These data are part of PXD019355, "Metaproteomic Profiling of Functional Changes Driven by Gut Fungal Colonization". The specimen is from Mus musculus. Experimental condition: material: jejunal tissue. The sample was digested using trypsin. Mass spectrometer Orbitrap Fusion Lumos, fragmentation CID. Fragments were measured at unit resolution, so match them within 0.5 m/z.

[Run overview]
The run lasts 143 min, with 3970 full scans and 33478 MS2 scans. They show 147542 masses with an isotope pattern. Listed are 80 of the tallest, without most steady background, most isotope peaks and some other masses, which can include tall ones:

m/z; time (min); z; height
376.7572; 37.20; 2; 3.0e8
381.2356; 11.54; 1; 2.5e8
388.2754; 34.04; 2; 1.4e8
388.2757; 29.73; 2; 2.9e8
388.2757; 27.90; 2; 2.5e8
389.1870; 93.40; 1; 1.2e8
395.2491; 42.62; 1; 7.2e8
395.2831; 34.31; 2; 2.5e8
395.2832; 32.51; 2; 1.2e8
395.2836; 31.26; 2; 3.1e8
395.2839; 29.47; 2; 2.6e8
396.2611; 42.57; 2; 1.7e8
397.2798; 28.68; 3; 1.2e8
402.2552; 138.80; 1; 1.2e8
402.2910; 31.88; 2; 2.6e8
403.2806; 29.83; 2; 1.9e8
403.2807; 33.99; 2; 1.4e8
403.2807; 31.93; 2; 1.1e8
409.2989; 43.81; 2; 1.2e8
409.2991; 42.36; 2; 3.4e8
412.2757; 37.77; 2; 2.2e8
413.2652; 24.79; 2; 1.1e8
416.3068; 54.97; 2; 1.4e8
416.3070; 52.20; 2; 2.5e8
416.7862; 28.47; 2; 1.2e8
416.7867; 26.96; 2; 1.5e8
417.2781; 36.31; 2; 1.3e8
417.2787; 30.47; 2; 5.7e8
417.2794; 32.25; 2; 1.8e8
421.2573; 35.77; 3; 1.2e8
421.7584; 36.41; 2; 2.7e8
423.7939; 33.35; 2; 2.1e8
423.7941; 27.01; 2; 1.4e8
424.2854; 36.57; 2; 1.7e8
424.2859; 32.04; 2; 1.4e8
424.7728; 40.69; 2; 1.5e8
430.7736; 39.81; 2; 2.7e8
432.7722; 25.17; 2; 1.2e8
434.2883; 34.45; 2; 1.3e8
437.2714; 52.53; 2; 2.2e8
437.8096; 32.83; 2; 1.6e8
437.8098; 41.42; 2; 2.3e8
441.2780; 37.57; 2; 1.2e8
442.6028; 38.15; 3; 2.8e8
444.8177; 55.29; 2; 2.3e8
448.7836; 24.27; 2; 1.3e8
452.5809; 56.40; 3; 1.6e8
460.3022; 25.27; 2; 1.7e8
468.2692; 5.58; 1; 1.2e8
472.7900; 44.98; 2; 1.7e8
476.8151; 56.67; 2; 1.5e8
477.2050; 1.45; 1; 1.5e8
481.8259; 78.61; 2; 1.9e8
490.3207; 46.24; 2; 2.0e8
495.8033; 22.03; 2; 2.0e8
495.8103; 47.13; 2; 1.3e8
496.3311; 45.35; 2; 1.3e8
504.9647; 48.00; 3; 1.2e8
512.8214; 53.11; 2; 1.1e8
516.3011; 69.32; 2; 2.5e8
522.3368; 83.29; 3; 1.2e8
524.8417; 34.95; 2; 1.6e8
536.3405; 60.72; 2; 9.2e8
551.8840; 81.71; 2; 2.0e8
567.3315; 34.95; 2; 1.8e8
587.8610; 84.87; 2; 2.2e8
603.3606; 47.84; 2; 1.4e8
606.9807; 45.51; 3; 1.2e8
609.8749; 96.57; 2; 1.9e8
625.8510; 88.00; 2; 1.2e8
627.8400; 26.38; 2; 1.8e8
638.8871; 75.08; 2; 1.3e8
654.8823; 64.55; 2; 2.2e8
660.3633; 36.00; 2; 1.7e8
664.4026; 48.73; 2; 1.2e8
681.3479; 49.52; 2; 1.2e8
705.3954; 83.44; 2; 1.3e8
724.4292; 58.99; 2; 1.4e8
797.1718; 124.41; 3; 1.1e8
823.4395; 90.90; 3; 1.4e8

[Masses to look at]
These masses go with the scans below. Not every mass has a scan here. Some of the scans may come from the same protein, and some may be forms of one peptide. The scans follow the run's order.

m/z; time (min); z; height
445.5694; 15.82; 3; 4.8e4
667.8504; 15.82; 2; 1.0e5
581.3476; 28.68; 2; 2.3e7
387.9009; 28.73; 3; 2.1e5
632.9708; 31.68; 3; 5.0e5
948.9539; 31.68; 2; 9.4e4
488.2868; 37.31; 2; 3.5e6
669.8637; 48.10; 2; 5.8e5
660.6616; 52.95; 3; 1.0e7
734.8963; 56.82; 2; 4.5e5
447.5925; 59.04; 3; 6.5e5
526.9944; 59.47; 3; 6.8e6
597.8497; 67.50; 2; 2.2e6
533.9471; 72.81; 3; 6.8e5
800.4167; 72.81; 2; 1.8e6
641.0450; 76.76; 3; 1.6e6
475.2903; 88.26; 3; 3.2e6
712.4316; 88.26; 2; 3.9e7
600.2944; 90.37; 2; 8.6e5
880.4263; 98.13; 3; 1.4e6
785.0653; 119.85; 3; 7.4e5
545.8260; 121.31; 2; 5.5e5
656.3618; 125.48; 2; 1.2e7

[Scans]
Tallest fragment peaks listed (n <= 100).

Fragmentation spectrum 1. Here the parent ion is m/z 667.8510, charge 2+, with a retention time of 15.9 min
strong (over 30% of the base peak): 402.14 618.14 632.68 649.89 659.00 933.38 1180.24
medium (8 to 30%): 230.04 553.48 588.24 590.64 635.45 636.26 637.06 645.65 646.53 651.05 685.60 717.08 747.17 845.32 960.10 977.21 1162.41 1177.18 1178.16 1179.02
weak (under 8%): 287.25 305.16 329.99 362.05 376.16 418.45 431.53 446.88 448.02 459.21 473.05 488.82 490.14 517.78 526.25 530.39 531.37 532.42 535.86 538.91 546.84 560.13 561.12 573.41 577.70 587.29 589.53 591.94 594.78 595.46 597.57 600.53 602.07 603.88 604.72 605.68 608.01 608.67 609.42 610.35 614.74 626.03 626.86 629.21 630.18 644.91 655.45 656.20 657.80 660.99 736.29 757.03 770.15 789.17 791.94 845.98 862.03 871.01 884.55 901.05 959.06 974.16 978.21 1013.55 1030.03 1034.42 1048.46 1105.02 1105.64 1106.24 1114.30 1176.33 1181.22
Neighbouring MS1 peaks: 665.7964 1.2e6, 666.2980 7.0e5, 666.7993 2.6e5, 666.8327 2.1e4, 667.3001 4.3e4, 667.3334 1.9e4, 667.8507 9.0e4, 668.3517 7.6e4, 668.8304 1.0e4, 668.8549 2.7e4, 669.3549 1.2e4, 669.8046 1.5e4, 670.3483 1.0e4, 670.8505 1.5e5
Explained peaks:
- y1 +K(tmt), 376.16
- y2 +N, 490.14
- y3 +Q, 618.14
- y6 +GEE, 933.38
- y7 +D, 1048.46
- b2 +(tmt)-GD, 402.14
- b3 +G, 459.21
- b4 +E, 588.24
- b6 +EQ, 845.32
- prec-H2O++, 659.00
Shortlist:
1) (tmt)-GDGEEQNK(tmt) (0.99)

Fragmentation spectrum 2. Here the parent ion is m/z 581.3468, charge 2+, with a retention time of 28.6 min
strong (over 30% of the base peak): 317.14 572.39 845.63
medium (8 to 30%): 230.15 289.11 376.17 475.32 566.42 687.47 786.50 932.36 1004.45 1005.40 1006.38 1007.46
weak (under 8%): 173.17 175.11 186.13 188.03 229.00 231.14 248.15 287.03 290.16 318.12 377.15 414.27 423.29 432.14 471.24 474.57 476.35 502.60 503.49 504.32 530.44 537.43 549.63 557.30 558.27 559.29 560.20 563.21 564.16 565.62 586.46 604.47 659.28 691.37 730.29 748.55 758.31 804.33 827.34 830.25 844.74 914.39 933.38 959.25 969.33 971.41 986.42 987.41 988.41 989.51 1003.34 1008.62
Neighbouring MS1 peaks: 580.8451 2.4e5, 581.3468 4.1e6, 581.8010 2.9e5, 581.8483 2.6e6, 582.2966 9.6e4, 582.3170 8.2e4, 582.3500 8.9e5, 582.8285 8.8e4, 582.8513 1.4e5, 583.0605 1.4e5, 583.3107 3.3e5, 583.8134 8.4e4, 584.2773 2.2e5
Explained peaks:
- y1 +K(tmt), 376.17
- y2 +V, 475.32
- y3 +E, 604.47
- y4 +S, 691.37
- y5 +G, 748.55
- y6 +P, 845.63
- y6++, 423.29
- b1 +(tmt)-S, 317.14
- b3 +PG, 471.24
- b4 +S, 558.27
- b5 +E, 687.47
- b6 +V, 786.50
- a1, 289.11
- prec-H2O++, 572.39
- y1 iso1, 377.15
- y2 iso1, 476.35
- b4 iso1, 559.29
Shortlist:
1) (tmt)-SPGSEVK(tmt) (0.99)

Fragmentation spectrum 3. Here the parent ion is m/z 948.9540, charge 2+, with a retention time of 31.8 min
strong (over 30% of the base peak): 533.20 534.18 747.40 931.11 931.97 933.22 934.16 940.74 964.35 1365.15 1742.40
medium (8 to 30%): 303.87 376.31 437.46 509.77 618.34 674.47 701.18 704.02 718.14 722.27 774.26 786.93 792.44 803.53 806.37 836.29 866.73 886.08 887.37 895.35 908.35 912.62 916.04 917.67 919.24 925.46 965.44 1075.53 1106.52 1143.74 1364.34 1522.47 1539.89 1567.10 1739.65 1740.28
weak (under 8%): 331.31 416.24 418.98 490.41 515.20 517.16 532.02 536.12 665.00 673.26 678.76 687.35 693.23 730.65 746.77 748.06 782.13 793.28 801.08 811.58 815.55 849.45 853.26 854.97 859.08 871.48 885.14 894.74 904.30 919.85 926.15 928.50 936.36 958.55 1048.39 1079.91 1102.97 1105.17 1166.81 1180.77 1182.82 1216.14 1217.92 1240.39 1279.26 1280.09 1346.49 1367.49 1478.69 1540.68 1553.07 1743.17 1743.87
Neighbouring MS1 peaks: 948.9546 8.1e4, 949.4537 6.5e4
Relative to scan 1, this peptide measures about 562.21 Da heavier. Recurring here: scan 1's y1, y2, y3, y6 and y7. Moved by the same mass: that scan's b2 to 964.35 (b7 here).
Explained peaks:
- y1 +K(tmt), 376.31
- y2 +N, 490.41
- y3 +Q, 618.34
- y4 +E, 747.40
- y6 +GE, 933.22
- y7 +D, 1048.39
- y10 +MQG, 1364.34
- b1 +(tmt)-T, 331.31
- b3 +SD, 533.20
- b5 +MQ, 792.44
- b6 +G, 849.45
- b7 +D, 964.35
- y10-H2O, 1346.49
- b3-H2O, 515.20
- b5-H2O, 774.26
- a7, 936.36
- prec-NH3++, 940.74
- b5 iso1, 793.28
- b7 iso1, 965.44
Shortlist:
1) (tmt)-TSDMQGDGEEQNK(tmt) (0.99)

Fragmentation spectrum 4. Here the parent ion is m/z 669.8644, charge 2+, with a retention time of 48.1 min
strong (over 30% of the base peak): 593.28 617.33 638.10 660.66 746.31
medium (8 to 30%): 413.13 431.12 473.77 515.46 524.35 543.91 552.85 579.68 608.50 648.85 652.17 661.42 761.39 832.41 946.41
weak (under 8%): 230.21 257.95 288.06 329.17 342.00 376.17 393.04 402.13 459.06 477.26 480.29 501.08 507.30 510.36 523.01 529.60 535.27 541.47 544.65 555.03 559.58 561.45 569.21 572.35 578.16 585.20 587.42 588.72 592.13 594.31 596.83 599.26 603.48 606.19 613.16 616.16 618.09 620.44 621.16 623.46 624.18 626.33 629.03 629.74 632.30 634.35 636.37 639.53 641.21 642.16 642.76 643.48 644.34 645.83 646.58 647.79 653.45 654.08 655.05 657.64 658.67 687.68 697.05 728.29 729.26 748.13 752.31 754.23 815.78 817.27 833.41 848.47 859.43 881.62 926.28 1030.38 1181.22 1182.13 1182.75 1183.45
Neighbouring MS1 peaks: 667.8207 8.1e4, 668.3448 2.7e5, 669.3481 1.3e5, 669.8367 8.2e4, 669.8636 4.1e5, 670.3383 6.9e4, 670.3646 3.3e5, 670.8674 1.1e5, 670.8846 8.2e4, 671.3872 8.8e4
Explained peaks:
- y4, 393.04
- y6 +AN, 578.16
- y8 +PA, 746.31
- y9 +I, 859.43
- b2 +(tmt)-HL, 480.29
- b3 +I, 593.28
- b5 +PA, 761.39
- b6 +A, 832.41
- b7 +N, 946.41
- b7++, 473.77
- b8++ +T, 524.35
- b9++ +G, 552.85
- b10++ +E, 617.33
- y8-H2O, 728.29
- b9-H2O++, 543.91
- prec-H2O++, 660.66
- b3 iso1, 594.31
- b6 iso1, 833.41
Shortlist:
1) (tmt)-HLIPAANTGES (0.99)

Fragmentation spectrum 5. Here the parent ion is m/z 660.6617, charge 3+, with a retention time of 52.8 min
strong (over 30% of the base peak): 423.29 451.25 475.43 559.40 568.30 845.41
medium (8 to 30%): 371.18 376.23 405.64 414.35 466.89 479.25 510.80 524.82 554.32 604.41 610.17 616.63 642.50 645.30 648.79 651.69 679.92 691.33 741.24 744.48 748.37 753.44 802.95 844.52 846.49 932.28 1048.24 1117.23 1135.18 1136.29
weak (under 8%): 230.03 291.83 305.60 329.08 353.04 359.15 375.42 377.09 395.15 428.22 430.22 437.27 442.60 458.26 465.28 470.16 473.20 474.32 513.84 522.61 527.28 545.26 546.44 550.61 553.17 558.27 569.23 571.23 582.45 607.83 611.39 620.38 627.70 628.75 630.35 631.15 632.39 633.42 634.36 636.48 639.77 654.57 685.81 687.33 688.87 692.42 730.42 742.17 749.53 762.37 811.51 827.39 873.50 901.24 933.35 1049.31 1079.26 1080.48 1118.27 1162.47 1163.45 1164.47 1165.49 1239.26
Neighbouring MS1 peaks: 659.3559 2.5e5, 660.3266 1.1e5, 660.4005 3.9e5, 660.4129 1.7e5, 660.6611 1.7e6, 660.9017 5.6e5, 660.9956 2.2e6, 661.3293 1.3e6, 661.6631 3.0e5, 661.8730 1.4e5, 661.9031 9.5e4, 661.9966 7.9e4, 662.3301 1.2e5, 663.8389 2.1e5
Compared with scan 2, this peptide measures about 818.28 Da heavier. Recurring here: scan 2's y1, y2, y3, y4, y5, y6 and y6++.
Explained peaks:
- y1 +K(tmt), 376.23
- y2 +V, 475.43
- y3 +E, 604.41
- y4 +S, 691.33
- y5 +G, 748.37
- y6 +P, 845.41
- y6++, 423.29
- y7 +S, 932.28
- y7++, 466.89
- y9++ +C(cam)F, 620.38
- y10++ +M, 685.81
- y12++ +NH, 811.51
- b2 +(tmt)-EN, 473.20
- b3 +H, 610.17
- b4 +M, 741.24
- b4++, 371.18
- b5 +C(cam), 901.24
- b5++, 451.25
- b6 +F, 1048.24
- b6++, 524.82
- b7++ +S, 568.30
- b8++ +P, 616.63
- b9++ +G, 645.30
- b10++ +S, 688.87
- b11++ +E, 753.44
- b12++ +V, 802.95
- y6-H2O++, 414.35
- b7-H2O++, 559.40
- b10-H2O++, 679.92
- b11-H2O++, 744.48
- y1 iso1, 377.09
- y4 iso1, 692.42
- b4 iso1, 742.17
- y5 iso1, 749.53
- y6 iso1, 846.49
- y7 iso1, 933.35
- b6 iso1, 1049.31
Shortlist:
1) (tmt)-ENHMC(cam)FSPGSEVK(tmt) (0.99)

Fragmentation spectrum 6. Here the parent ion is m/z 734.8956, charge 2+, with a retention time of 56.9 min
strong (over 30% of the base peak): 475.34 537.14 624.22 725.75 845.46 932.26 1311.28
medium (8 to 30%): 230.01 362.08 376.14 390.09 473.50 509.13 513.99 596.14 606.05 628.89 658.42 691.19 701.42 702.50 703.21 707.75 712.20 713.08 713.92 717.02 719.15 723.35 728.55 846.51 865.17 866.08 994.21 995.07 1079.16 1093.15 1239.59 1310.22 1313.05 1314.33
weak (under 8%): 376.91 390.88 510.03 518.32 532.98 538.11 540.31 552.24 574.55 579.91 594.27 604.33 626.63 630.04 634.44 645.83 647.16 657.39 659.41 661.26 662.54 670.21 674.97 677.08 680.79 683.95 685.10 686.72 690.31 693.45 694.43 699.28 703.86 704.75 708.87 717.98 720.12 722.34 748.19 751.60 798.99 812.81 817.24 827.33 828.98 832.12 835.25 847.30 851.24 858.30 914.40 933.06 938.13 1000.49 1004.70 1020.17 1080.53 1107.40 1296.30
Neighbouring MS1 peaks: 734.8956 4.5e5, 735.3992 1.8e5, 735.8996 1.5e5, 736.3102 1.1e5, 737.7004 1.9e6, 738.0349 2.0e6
Compared with scan 2, this peptide measures about 307.10 Da heavier. Recurring here: that scan's y1, y2, y3, y4, y5 and y6. Shifted by that mass: that scan's b1 to 624.22 (b3 here), b4 to 865.17 (b6 here), b5 to 994.21 (b7 here), b6 to 1093.15 (b8 here).
Explained peaks:
- y1 +K(tmt), 376.14
- y2 +V, 475.34
- y3 +E, 604.33
- y4 +S, 691.19
- y5 +G, 748.19
- y6 +P, 845.46
- y7 +S, 932.26
- b1 +(tmt)-C(cam), 390.09
- b2 +F, 537.14
- b3 +S, 624.22
- b6 +PGS, 865.17
- b7 +E, 994.21
- b8 +V, 1093.15
- y6-H2O, 827.33
- y7-H2O, 914.40
- b3-H2O, 606.05
- b4-H2O, 703.21
- a1, 362.08
- a2, 509.13
- a3, 596.14
- prec-H2O++, 725.75
- b2 iso1, 538.11
- y6 iso1, 846.51
- y7 iso1, 933.06
- b7 iso1, 995.07
Shortlist:
1) (tmt)-C(cam)FSPGSEVK(tmt) (0.99)

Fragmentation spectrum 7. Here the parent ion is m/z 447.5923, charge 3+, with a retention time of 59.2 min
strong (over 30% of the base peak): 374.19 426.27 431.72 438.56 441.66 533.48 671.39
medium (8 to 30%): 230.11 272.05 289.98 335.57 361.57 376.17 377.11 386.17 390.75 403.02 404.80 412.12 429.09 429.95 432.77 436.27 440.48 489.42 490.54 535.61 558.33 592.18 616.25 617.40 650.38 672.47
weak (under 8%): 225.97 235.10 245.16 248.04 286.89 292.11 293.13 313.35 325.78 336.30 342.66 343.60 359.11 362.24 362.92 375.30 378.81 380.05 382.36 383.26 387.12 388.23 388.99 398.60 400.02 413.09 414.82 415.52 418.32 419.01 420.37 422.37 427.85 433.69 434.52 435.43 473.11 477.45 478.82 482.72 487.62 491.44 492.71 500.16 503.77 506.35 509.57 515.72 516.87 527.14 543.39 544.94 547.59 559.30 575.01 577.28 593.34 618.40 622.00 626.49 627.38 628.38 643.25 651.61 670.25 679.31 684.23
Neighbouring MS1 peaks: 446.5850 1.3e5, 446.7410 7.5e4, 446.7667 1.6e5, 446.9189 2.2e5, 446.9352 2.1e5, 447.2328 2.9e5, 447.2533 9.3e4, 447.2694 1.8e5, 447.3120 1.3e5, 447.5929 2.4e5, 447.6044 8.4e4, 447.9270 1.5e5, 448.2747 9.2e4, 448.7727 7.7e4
Explained peaks:
- y2 +PR, 272.05
- y3 +N, 386.17
- y4 +F, 533.48
- y5++ +H, 335.57
- b3 +(tmt)-TLN, 558.33
- b4 +L, 671.39
- b5++ +H, 404.80
- b7++ +FN, 535.61
- b2-H2O, 426.27
- prec-H2O+++, 441.66
- b3 iso1, 559.30
- b4 iso1, 672.47
Shortlist:
1) (tmt)-TLNLHFNPR (0.85)

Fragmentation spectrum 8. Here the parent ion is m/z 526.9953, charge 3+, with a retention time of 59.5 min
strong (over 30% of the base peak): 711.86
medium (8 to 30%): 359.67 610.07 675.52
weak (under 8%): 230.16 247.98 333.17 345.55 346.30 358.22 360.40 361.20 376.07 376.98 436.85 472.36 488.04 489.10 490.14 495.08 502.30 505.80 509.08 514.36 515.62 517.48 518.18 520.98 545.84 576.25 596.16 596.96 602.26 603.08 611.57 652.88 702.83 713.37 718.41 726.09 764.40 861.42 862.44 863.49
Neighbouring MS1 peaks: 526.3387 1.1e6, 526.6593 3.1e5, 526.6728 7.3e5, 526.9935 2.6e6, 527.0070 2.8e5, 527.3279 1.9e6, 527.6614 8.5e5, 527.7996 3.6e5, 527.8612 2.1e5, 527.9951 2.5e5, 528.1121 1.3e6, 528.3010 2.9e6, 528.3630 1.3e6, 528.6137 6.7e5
Explained peaks:
- y1 +K(tmt), 376.07
- y2 +L, 489.10
- y3 +S, 576.25
- y6 +PGM, 861.42
- y7++ +K(tmt), 610.07
- b1 +(tmt)-M, 361.20
- b2++ +K(tmt), 359.67
- b5++ +PGM, 502.30
- b6++ +S, 545.84
- b7++ +L, 602.26
- y1-H2O, 358.22
- prec-H2O+++, 520.98
- y1 iso1, 376.98
- y2 iso1, 490.14
- y6 iso1, 862.44
Shortlist:
1) (tmt)-MK(tmt)PGMSLK(tmt) (0.99)

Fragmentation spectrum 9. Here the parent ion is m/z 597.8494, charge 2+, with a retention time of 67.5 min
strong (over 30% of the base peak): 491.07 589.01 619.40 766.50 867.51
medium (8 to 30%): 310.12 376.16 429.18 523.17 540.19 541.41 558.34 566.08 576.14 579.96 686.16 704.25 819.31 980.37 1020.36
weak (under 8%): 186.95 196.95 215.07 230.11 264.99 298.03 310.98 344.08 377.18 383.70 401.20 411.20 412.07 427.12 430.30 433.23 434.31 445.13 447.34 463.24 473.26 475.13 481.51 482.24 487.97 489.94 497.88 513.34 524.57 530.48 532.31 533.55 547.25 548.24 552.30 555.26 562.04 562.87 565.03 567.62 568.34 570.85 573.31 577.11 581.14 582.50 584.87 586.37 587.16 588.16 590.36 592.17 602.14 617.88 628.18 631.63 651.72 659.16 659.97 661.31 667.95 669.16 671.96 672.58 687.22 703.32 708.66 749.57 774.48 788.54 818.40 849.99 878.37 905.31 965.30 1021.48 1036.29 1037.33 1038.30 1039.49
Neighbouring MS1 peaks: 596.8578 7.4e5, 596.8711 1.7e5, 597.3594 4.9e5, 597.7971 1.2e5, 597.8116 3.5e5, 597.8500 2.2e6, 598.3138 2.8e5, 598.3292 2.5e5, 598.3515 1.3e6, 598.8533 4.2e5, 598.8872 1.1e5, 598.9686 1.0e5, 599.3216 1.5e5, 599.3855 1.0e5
Explained peaks:
- y1 +K(tmt), 376.16
- y2 +D, 491.07
- y3 +Q, 619.40
- y4 +F, 766.50
- y5 +T, 867.51
- y6 +I, 980.37
- b2 +IT, 215.07
- b4 +IT, 429.18
- b5 +F, 576.14
- b6 +Q, 704.25
- b7 +D, 819.31
- y2-H2O, 473.26
- b2-H2O, 196.95
- b3-H2O, 310.12
- b4-H2O, 411.20
- b5-H2O, 558.34
- b6-H2O, 686.16
- a2, 186.95
- prec-H2O++, 589.01
- y1 iso1, 377.18
- b4-H2O iso1, 412.07
- b4 iso1, 430.30
Shortlist:
1) ITITFQDK(tmt) (0.99)

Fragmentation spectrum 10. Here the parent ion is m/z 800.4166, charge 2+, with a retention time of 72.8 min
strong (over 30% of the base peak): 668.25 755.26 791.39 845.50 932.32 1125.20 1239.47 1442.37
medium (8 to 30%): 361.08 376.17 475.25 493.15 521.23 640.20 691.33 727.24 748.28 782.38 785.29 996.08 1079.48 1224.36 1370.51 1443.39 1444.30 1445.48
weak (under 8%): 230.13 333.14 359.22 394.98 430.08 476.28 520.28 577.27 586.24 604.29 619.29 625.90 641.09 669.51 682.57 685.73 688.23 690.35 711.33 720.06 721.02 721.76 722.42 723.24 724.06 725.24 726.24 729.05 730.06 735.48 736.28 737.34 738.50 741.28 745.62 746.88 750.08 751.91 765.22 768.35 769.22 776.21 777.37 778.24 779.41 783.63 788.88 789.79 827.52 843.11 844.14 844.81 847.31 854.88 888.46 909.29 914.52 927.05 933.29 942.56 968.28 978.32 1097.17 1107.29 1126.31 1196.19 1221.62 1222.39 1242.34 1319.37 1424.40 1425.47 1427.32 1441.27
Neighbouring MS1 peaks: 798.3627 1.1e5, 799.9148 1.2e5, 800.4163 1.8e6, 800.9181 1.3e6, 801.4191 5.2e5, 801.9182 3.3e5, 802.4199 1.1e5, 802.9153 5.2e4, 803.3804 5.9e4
Relative to scan 6, this peptide measures about 131.04 Da heavier. The peaks in common include scan 6's y1, y2, y3, y4, y5, y6 and y7. Moved by the same mass: scan 6's b1 to 521.23 (b2 here), b2 to 668.25 (b3 here), b3 to 755.26 (b4 here), b7 to 1125.20 (b8 here), b8 to 1224.36 (b9 here).
Explained peaks:
- y1 +K(tmt), 376.17
- y2 +V, 475.25
- y3 +E, 604.29
- y4 +S, 691.33
- y5 +G, 748.28
- y6 +P, 845.50
- y7 +S, 932.32
- y8 +F, 1079.48
- y9 +C(cam), 1239.47
- b1 +(tmt)-M, 361.08
- b2 +C(cam), 521.23
- b3 +F, 668.25
- b4 +S, 755.26
- b6 +PG, 909.29
- b8 +SE, 1125.20
- b9 +V, 1224.36
- y3-H2O, 586.24
- y6-H2O, 827.52
- y7-H2O, 914.52
- b4-H2O, 737.34
- b8-H2O, 1107.29
- a1, 333.14
- a2, 493.15
- a3, 640.20
- a4, 727.24
- prec-H2O++, 791.39
- y2 iso1, 476.28
- b4-H2O iso1, 738.50
- y7 iso1, 933.29
- b8 iso1, 1126.31
Shortlist:
1) (tmt)-MC(cam)FSPGSEVK(tmt) (0.99)

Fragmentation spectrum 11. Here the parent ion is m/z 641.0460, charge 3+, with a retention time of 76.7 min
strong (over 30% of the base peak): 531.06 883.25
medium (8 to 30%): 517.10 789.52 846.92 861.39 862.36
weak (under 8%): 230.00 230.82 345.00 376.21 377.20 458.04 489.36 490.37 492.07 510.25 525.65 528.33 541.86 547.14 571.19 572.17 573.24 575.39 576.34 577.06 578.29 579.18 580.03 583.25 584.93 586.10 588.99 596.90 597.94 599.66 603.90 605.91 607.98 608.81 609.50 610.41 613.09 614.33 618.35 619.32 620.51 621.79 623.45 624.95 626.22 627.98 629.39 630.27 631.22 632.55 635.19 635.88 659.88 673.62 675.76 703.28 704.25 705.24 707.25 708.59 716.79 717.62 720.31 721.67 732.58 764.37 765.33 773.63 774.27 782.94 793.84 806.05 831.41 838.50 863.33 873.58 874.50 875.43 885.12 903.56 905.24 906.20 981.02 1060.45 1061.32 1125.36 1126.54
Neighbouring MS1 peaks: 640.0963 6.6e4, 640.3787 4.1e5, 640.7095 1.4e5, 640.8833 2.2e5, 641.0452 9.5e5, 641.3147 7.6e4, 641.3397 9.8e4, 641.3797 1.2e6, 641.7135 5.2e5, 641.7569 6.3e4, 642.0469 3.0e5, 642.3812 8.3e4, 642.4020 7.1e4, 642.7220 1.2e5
Compared with scan 8, the neutral mass is about 342.15 Da heavier. The peaks in common include scan 8's y1, y2 and y6. Shifted by that mass, divided by the ion's charge: that scan's b1 to 703.28 (b4 here), b2++ to 531.06 (b5++ here), b6++ to 716.79 (b9++ here).
Explained peaks:
- y1 +K(tmt), 376.21
- y2 +L, 489.36
- y4 +MS, 707.25
- y6 +PG, 861.39
- y9++ +NMK(tmt), 732.58
- b1 +(tmt)-D, 345.00
- b3 +LN, 572.17
- b4 +M, 703.28
- b5++ +K(tmt), 531.06
- b7++ +PG, 607.98
- b9++ +MS, 716.79
- y2 iso1, 490.37
- y6 iso1, 862.36
Shortlist:
1) (tmt)-DLNMK(tmt)PGMSLK(tmt) (0.99)

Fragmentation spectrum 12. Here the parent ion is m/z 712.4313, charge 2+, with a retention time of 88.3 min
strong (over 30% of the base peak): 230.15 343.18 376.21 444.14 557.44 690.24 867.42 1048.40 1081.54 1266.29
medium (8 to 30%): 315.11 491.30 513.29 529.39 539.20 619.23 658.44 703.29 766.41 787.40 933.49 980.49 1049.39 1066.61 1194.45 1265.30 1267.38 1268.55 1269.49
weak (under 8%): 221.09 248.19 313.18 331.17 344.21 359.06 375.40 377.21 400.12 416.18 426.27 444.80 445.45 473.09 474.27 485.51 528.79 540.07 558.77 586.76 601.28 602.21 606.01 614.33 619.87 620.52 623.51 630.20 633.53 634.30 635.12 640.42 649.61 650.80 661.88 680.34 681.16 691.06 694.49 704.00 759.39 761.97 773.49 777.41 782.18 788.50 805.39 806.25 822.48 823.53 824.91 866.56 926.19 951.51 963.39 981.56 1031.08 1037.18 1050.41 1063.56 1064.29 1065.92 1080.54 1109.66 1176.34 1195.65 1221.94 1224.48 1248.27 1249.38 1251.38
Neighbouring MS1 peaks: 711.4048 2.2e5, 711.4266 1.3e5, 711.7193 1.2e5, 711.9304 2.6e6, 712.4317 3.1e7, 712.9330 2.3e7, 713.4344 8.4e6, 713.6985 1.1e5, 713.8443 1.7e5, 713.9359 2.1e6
Compared with scan 9, this peptide measures about 229.16 Da heavier. Recurring here: that scan's y1, y2, y3, y4, y5 and y6. Shifted by that mass: scan 9's b2 to 444.14, b4 to 658.44, b5 to 805.39, b6 to 933.49, b7 to 1048.40.
Explained peaks:
- y1 +K(tmt), 376.21
- y2 +D, 491.30
- y3 +Q, 619.23
- y4 +F, 766.41
- y5 +T, 867.42
- y6 +I, 980.49
- y7 +T, 1081.54
- b1 +(tmt)-I, 343.18
- b2 +T, 444.14
- b3 +I, 557.44
- b4 +T, 658.44
- b5 +F, 805.39
- b6 +Q, 933.49
- b7 +D, 1048.40
- y3-NH3, 602.21
- y7-H2O, 1063.56
- b2-H2O, 426.27
- b3-H2O, 539.20
- b4-H2O, 640.42
- b5-H2O, 787.40
- a1, 315.11
- a2, 416.18
- a3, 529.39
- a5, 777.41
- prec-H2O++, 703.29
- y1 iso1, 377.21
- b3-H2O iso1, 540.07
- b5-H2O iso1, 788.50
- b5 iso1, 806.25
- y6 iso1, 981.56
- b7 iso1, 1049.39
Shortlist:
1) (tmt)-ITITFQDK(tmt) (0.99)

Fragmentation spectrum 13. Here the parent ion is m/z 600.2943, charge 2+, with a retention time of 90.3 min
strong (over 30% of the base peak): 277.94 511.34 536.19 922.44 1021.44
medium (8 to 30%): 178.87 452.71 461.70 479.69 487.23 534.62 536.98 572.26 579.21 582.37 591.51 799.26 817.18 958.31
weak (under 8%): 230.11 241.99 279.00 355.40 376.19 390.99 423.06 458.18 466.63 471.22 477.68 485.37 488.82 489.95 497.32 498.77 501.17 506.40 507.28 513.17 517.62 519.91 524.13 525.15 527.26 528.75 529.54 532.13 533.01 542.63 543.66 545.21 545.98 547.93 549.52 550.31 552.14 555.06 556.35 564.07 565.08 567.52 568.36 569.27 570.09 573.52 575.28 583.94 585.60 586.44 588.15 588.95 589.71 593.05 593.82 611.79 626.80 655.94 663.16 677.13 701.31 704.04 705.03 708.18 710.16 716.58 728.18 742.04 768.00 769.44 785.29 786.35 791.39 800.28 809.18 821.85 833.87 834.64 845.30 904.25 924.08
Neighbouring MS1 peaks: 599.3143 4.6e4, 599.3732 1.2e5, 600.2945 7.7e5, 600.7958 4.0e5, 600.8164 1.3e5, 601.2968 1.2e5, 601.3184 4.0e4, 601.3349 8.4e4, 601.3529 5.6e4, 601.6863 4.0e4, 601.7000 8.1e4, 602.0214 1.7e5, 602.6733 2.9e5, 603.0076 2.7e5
Explained peaks:
- y1 +C(cam), 178.87
- y2 +V, 277.94
- y3 +I, 390.99
- y5 +ST, 579.21
- b5, 809.18
- b6 +I, 922.44
- b7 +V, 1021.44
- prec-H2O++, 591.51
Shortlist:
1) (tmt)-FDESTIVC(cam) (0.95)

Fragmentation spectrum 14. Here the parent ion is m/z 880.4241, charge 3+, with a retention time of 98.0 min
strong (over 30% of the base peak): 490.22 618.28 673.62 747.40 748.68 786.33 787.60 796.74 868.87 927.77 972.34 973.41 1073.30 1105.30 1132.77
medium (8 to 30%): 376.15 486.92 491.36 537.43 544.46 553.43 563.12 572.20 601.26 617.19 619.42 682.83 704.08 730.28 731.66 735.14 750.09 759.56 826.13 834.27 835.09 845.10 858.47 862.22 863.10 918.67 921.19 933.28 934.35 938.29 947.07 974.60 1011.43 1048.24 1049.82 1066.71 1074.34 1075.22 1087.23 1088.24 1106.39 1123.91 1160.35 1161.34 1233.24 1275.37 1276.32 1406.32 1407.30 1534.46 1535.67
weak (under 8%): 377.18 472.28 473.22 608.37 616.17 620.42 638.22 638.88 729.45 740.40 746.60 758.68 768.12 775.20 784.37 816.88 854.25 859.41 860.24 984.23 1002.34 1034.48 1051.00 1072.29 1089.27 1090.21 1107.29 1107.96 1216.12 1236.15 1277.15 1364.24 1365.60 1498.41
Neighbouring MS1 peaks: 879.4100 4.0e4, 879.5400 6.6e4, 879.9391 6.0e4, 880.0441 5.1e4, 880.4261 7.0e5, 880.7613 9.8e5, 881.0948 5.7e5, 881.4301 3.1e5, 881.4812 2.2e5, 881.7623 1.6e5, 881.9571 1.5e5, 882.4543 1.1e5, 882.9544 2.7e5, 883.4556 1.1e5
Compared with scan 3, the neutral mass is about 742.36 Da heavier. Shared peaks include that scan's y1, y2, y3, y4, y6 and y7. Shifted by that mass: scan 3's b1 to 1073.30 (b7 here), b3 to 1275.37 (b9 here), b5 to 1534.46 (b11 here).
Explained peaks:
- y1 +K(tmt), 376.15
- y2 +N, 490.22
- y3 +Q, 618.28
- y4 +E, 747.40
- y6 +GE, 933.28
- y7 +D, 1048.24
- y8 +G, 1105.30
- y8++, 553.43
- y9++ +Q, 617.19
- y10++ +M, 682.83
- y11++ +D, 740.40
- y13++ +TS, 834.27
- y14++ +W, 927.77
- y16++ +TL, 1034.48
- b3 +(tmt)-DNL, 572.20
- b5 +TL, 786.33
- b6 +W, 972.34
- b7 +T, 1073.30
- b8 +S, 1160.35
- b9 +D, 1275.37
- b9++, 638.22
- b10++ +M, 704.08
- b11 +Q, 1534.46
- b12++ +G, 796.74
- b15++ +DGE, 947.07
- b16++ +E, 1011.43
- b18++ +QN, 1132.77
- y2-H2O, 472.28
- y2-NH3, 473.22
- y3-NH3, 601.26
- y4-NH3, 730.28
- b12-H2O++, 787.60
- b16-H2O++, 1002.34
- y1 iso1, 377.18
- y2 iso1, 491.36
- y3 iso1, 619.42
- y6 iso1, 934.35
- b6 iso1, 973.41
- b7 iso1, 1074.34
- y8 iso1, 1106.39
- b8 iso1, 1161.34
- b9 iso1, 1276.32
Shortlist:
1) (tmt)-DNLTLWTSDMQGDGEEQNK(tmt) (0.99)

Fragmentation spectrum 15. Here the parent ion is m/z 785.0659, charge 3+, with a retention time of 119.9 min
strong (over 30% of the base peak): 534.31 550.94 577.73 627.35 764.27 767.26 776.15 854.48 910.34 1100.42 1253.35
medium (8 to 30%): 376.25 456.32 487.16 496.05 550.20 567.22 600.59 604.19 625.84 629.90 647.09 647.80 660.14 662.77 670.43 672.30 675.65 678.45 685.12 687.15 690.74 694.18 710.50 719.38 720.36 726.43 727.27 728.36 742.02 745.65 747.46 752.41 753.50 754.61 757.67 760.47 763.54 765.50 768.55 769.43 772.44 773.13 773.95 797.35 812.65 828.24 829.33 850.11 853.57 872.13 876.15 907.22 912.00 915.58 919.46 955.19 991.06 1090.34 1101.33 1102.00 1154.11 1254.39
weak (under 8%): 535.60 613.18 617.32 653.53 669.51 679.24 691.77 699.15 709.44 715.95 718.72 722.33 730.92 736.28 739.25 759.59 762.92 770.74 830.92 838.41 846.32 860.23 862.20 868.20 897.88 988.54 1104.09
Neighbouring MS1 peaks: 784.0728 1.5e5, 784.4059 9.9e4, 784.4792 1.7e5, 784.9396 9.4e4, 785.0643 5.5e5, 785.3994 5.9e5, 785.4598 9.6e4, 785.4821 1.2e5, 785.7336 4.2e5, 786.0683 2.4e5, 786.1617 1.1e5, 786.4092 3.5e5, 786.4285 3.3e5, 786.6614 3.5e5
Explained peaks:
- y4, 534.31
- y5 +L, 647.09
- y6 +L, 760.47
- y9 +PQD, 1100.42
- y9++, 550.94
- y12++ +MYV, 747.46
- b5, 773.13
- b6 +S, 860.23
- b8++ +MY, 577.73
- b9 +V, 1253.35
- b9++, 627.35
- b10++ +P, 675.65
- b12++ +QD, 797.35
- b14++ +LL, 910.34
- b4-NH3, 699.15
- y9 iso1, 1101.33
- b9 iso1, 1254.39
Shortlist:
1) (tmt)-WNGEGSMYVPQDLLPVYR (0.99)

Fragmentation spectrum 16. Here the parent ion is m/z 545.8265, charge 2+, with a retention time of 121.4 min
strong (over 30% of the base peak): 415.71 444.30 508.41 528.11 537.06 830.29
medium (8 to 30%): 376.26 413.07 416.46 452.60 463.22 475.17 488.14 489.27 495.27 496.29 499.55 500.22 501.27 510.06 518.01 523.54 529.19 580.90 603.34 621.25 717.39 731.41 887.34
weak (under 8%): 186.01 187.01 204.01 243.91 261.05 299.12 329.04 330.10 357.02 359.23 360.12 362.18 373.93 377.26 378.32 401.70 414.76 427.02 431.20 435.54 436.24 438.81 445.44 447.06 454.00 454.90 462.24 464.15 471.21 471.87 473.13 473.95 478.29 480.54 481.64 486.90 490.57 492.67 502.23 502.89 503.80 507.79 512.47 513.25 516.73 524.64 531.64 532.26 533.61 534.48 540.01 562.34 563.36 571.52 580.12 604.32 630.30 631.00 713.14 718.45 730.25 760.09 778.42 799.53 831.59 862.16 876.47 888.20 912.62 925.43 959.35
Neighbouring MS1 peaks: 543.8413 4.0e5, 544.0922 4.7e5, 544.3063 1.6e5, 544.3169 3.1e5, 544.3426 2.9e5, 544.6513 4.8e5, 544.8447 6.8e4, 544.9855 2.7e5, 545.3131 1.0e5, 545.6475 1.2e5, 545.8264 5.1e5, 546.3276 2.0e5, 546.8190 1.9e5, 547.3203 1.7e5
Explained peaks:
- y2 +QG, 204.01
- y3 +G, 261.05
- y5 +NL, 488.14
- b3 +(tmt)-FLI, 603.34
- b4 +N, 717.39
- b5 +L, 830.29
- b6 +G, 887.34
- y2-H2O, 186.01
- a2, 462.24
- prec-H2O++, 537.06
- b3 iso1, 604.32
- b4 iso1, 718.45
- b6 iso1, 888.20
Shortlist:
1) (tmt)-FLINLGQG (0.99)

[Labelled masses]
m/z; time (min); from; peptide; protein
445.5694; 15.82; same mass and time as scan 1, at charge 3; (tmt)-GDGEEQNK(tmt); Ywhae
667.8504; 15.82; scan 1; (tmt)-GDGEEQNK(tmt); Ywhae
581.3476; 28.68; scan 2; (tmt)-SPGSEVK(tmt); Lgals2
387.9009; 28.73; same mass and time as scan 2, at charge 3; (tmt)-SPGSEVK(tmt); Lgals2
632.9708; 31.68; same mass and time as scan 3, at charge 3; (tmt)-TSDMQGDGEEQNK(tmt); Ywhae
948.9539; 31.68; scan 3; (tmt)-TSDMQGDGEEQNK(tmt); Ywhae
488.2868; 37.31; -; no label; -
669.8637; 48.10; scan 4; (tmt)-HLIPAANTGES; Ywhae
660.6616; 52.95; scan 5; (tmt)-ENHMC(cam)FSPGSEVK(tmt); Lgals2
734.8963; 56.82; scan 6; (tmt)-C(cam)FSPGSEVK(tmt); Lgals2
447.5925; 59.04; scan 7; (tmt)-TLNLHFNPR; Lgals2
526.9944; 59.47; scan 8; (tmt)-MK(tmt)PGMSLK(tmt); Lgals2
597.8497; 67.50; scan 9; ITITFQDK(tmt); Lgals2
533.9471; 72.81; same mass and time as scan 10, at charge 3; (tmt)-MC(cam)FSPGSEVK(tmt); Lgals2
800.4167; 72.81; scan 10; (tmt)-MC(cam)FSPGSEVK(tmt); Lgals2
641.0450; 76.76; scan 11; (tmt)-DLNMK(tmt)PGMSLK(tmt); Lgals2
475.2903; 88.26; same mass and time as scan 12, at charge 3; (tmt)-ITITFQDK(tmt); Lgals2
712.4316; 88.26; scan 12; (tmt)-ITITFQDK(tmt); Lgals2
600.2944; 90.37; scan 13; (tmt)-FDESTIVC(cam); Lgals2
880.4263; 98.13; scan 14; (tmt)-DNLTLWTSDMQGDGEEQNK(tmt); Ywhae
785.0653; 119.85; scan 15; (tmt)-WNGEGSMYVPQDLLPVYR; Pdxk
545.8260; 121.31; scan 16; (tmt)-FLINLGQG; Lgals2
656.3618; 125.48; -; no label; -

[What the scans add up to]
- Scans 1, 3, 4 and 14: 4 peptides of 14-3-3 protein epsilon (Ywhae, P62259). These scans cover residues 107-117 and 226-244 of its 255 residues.
- Scans 2, 5, 6, 7, 8, 9, 10, 11, 12, 13 and 16: 10 peptides of Galectin-2 (Lgals2, Q9CQW5). These scans cover residues 9-19, 31-38, 41-57 and 71-91 of its 130 residues.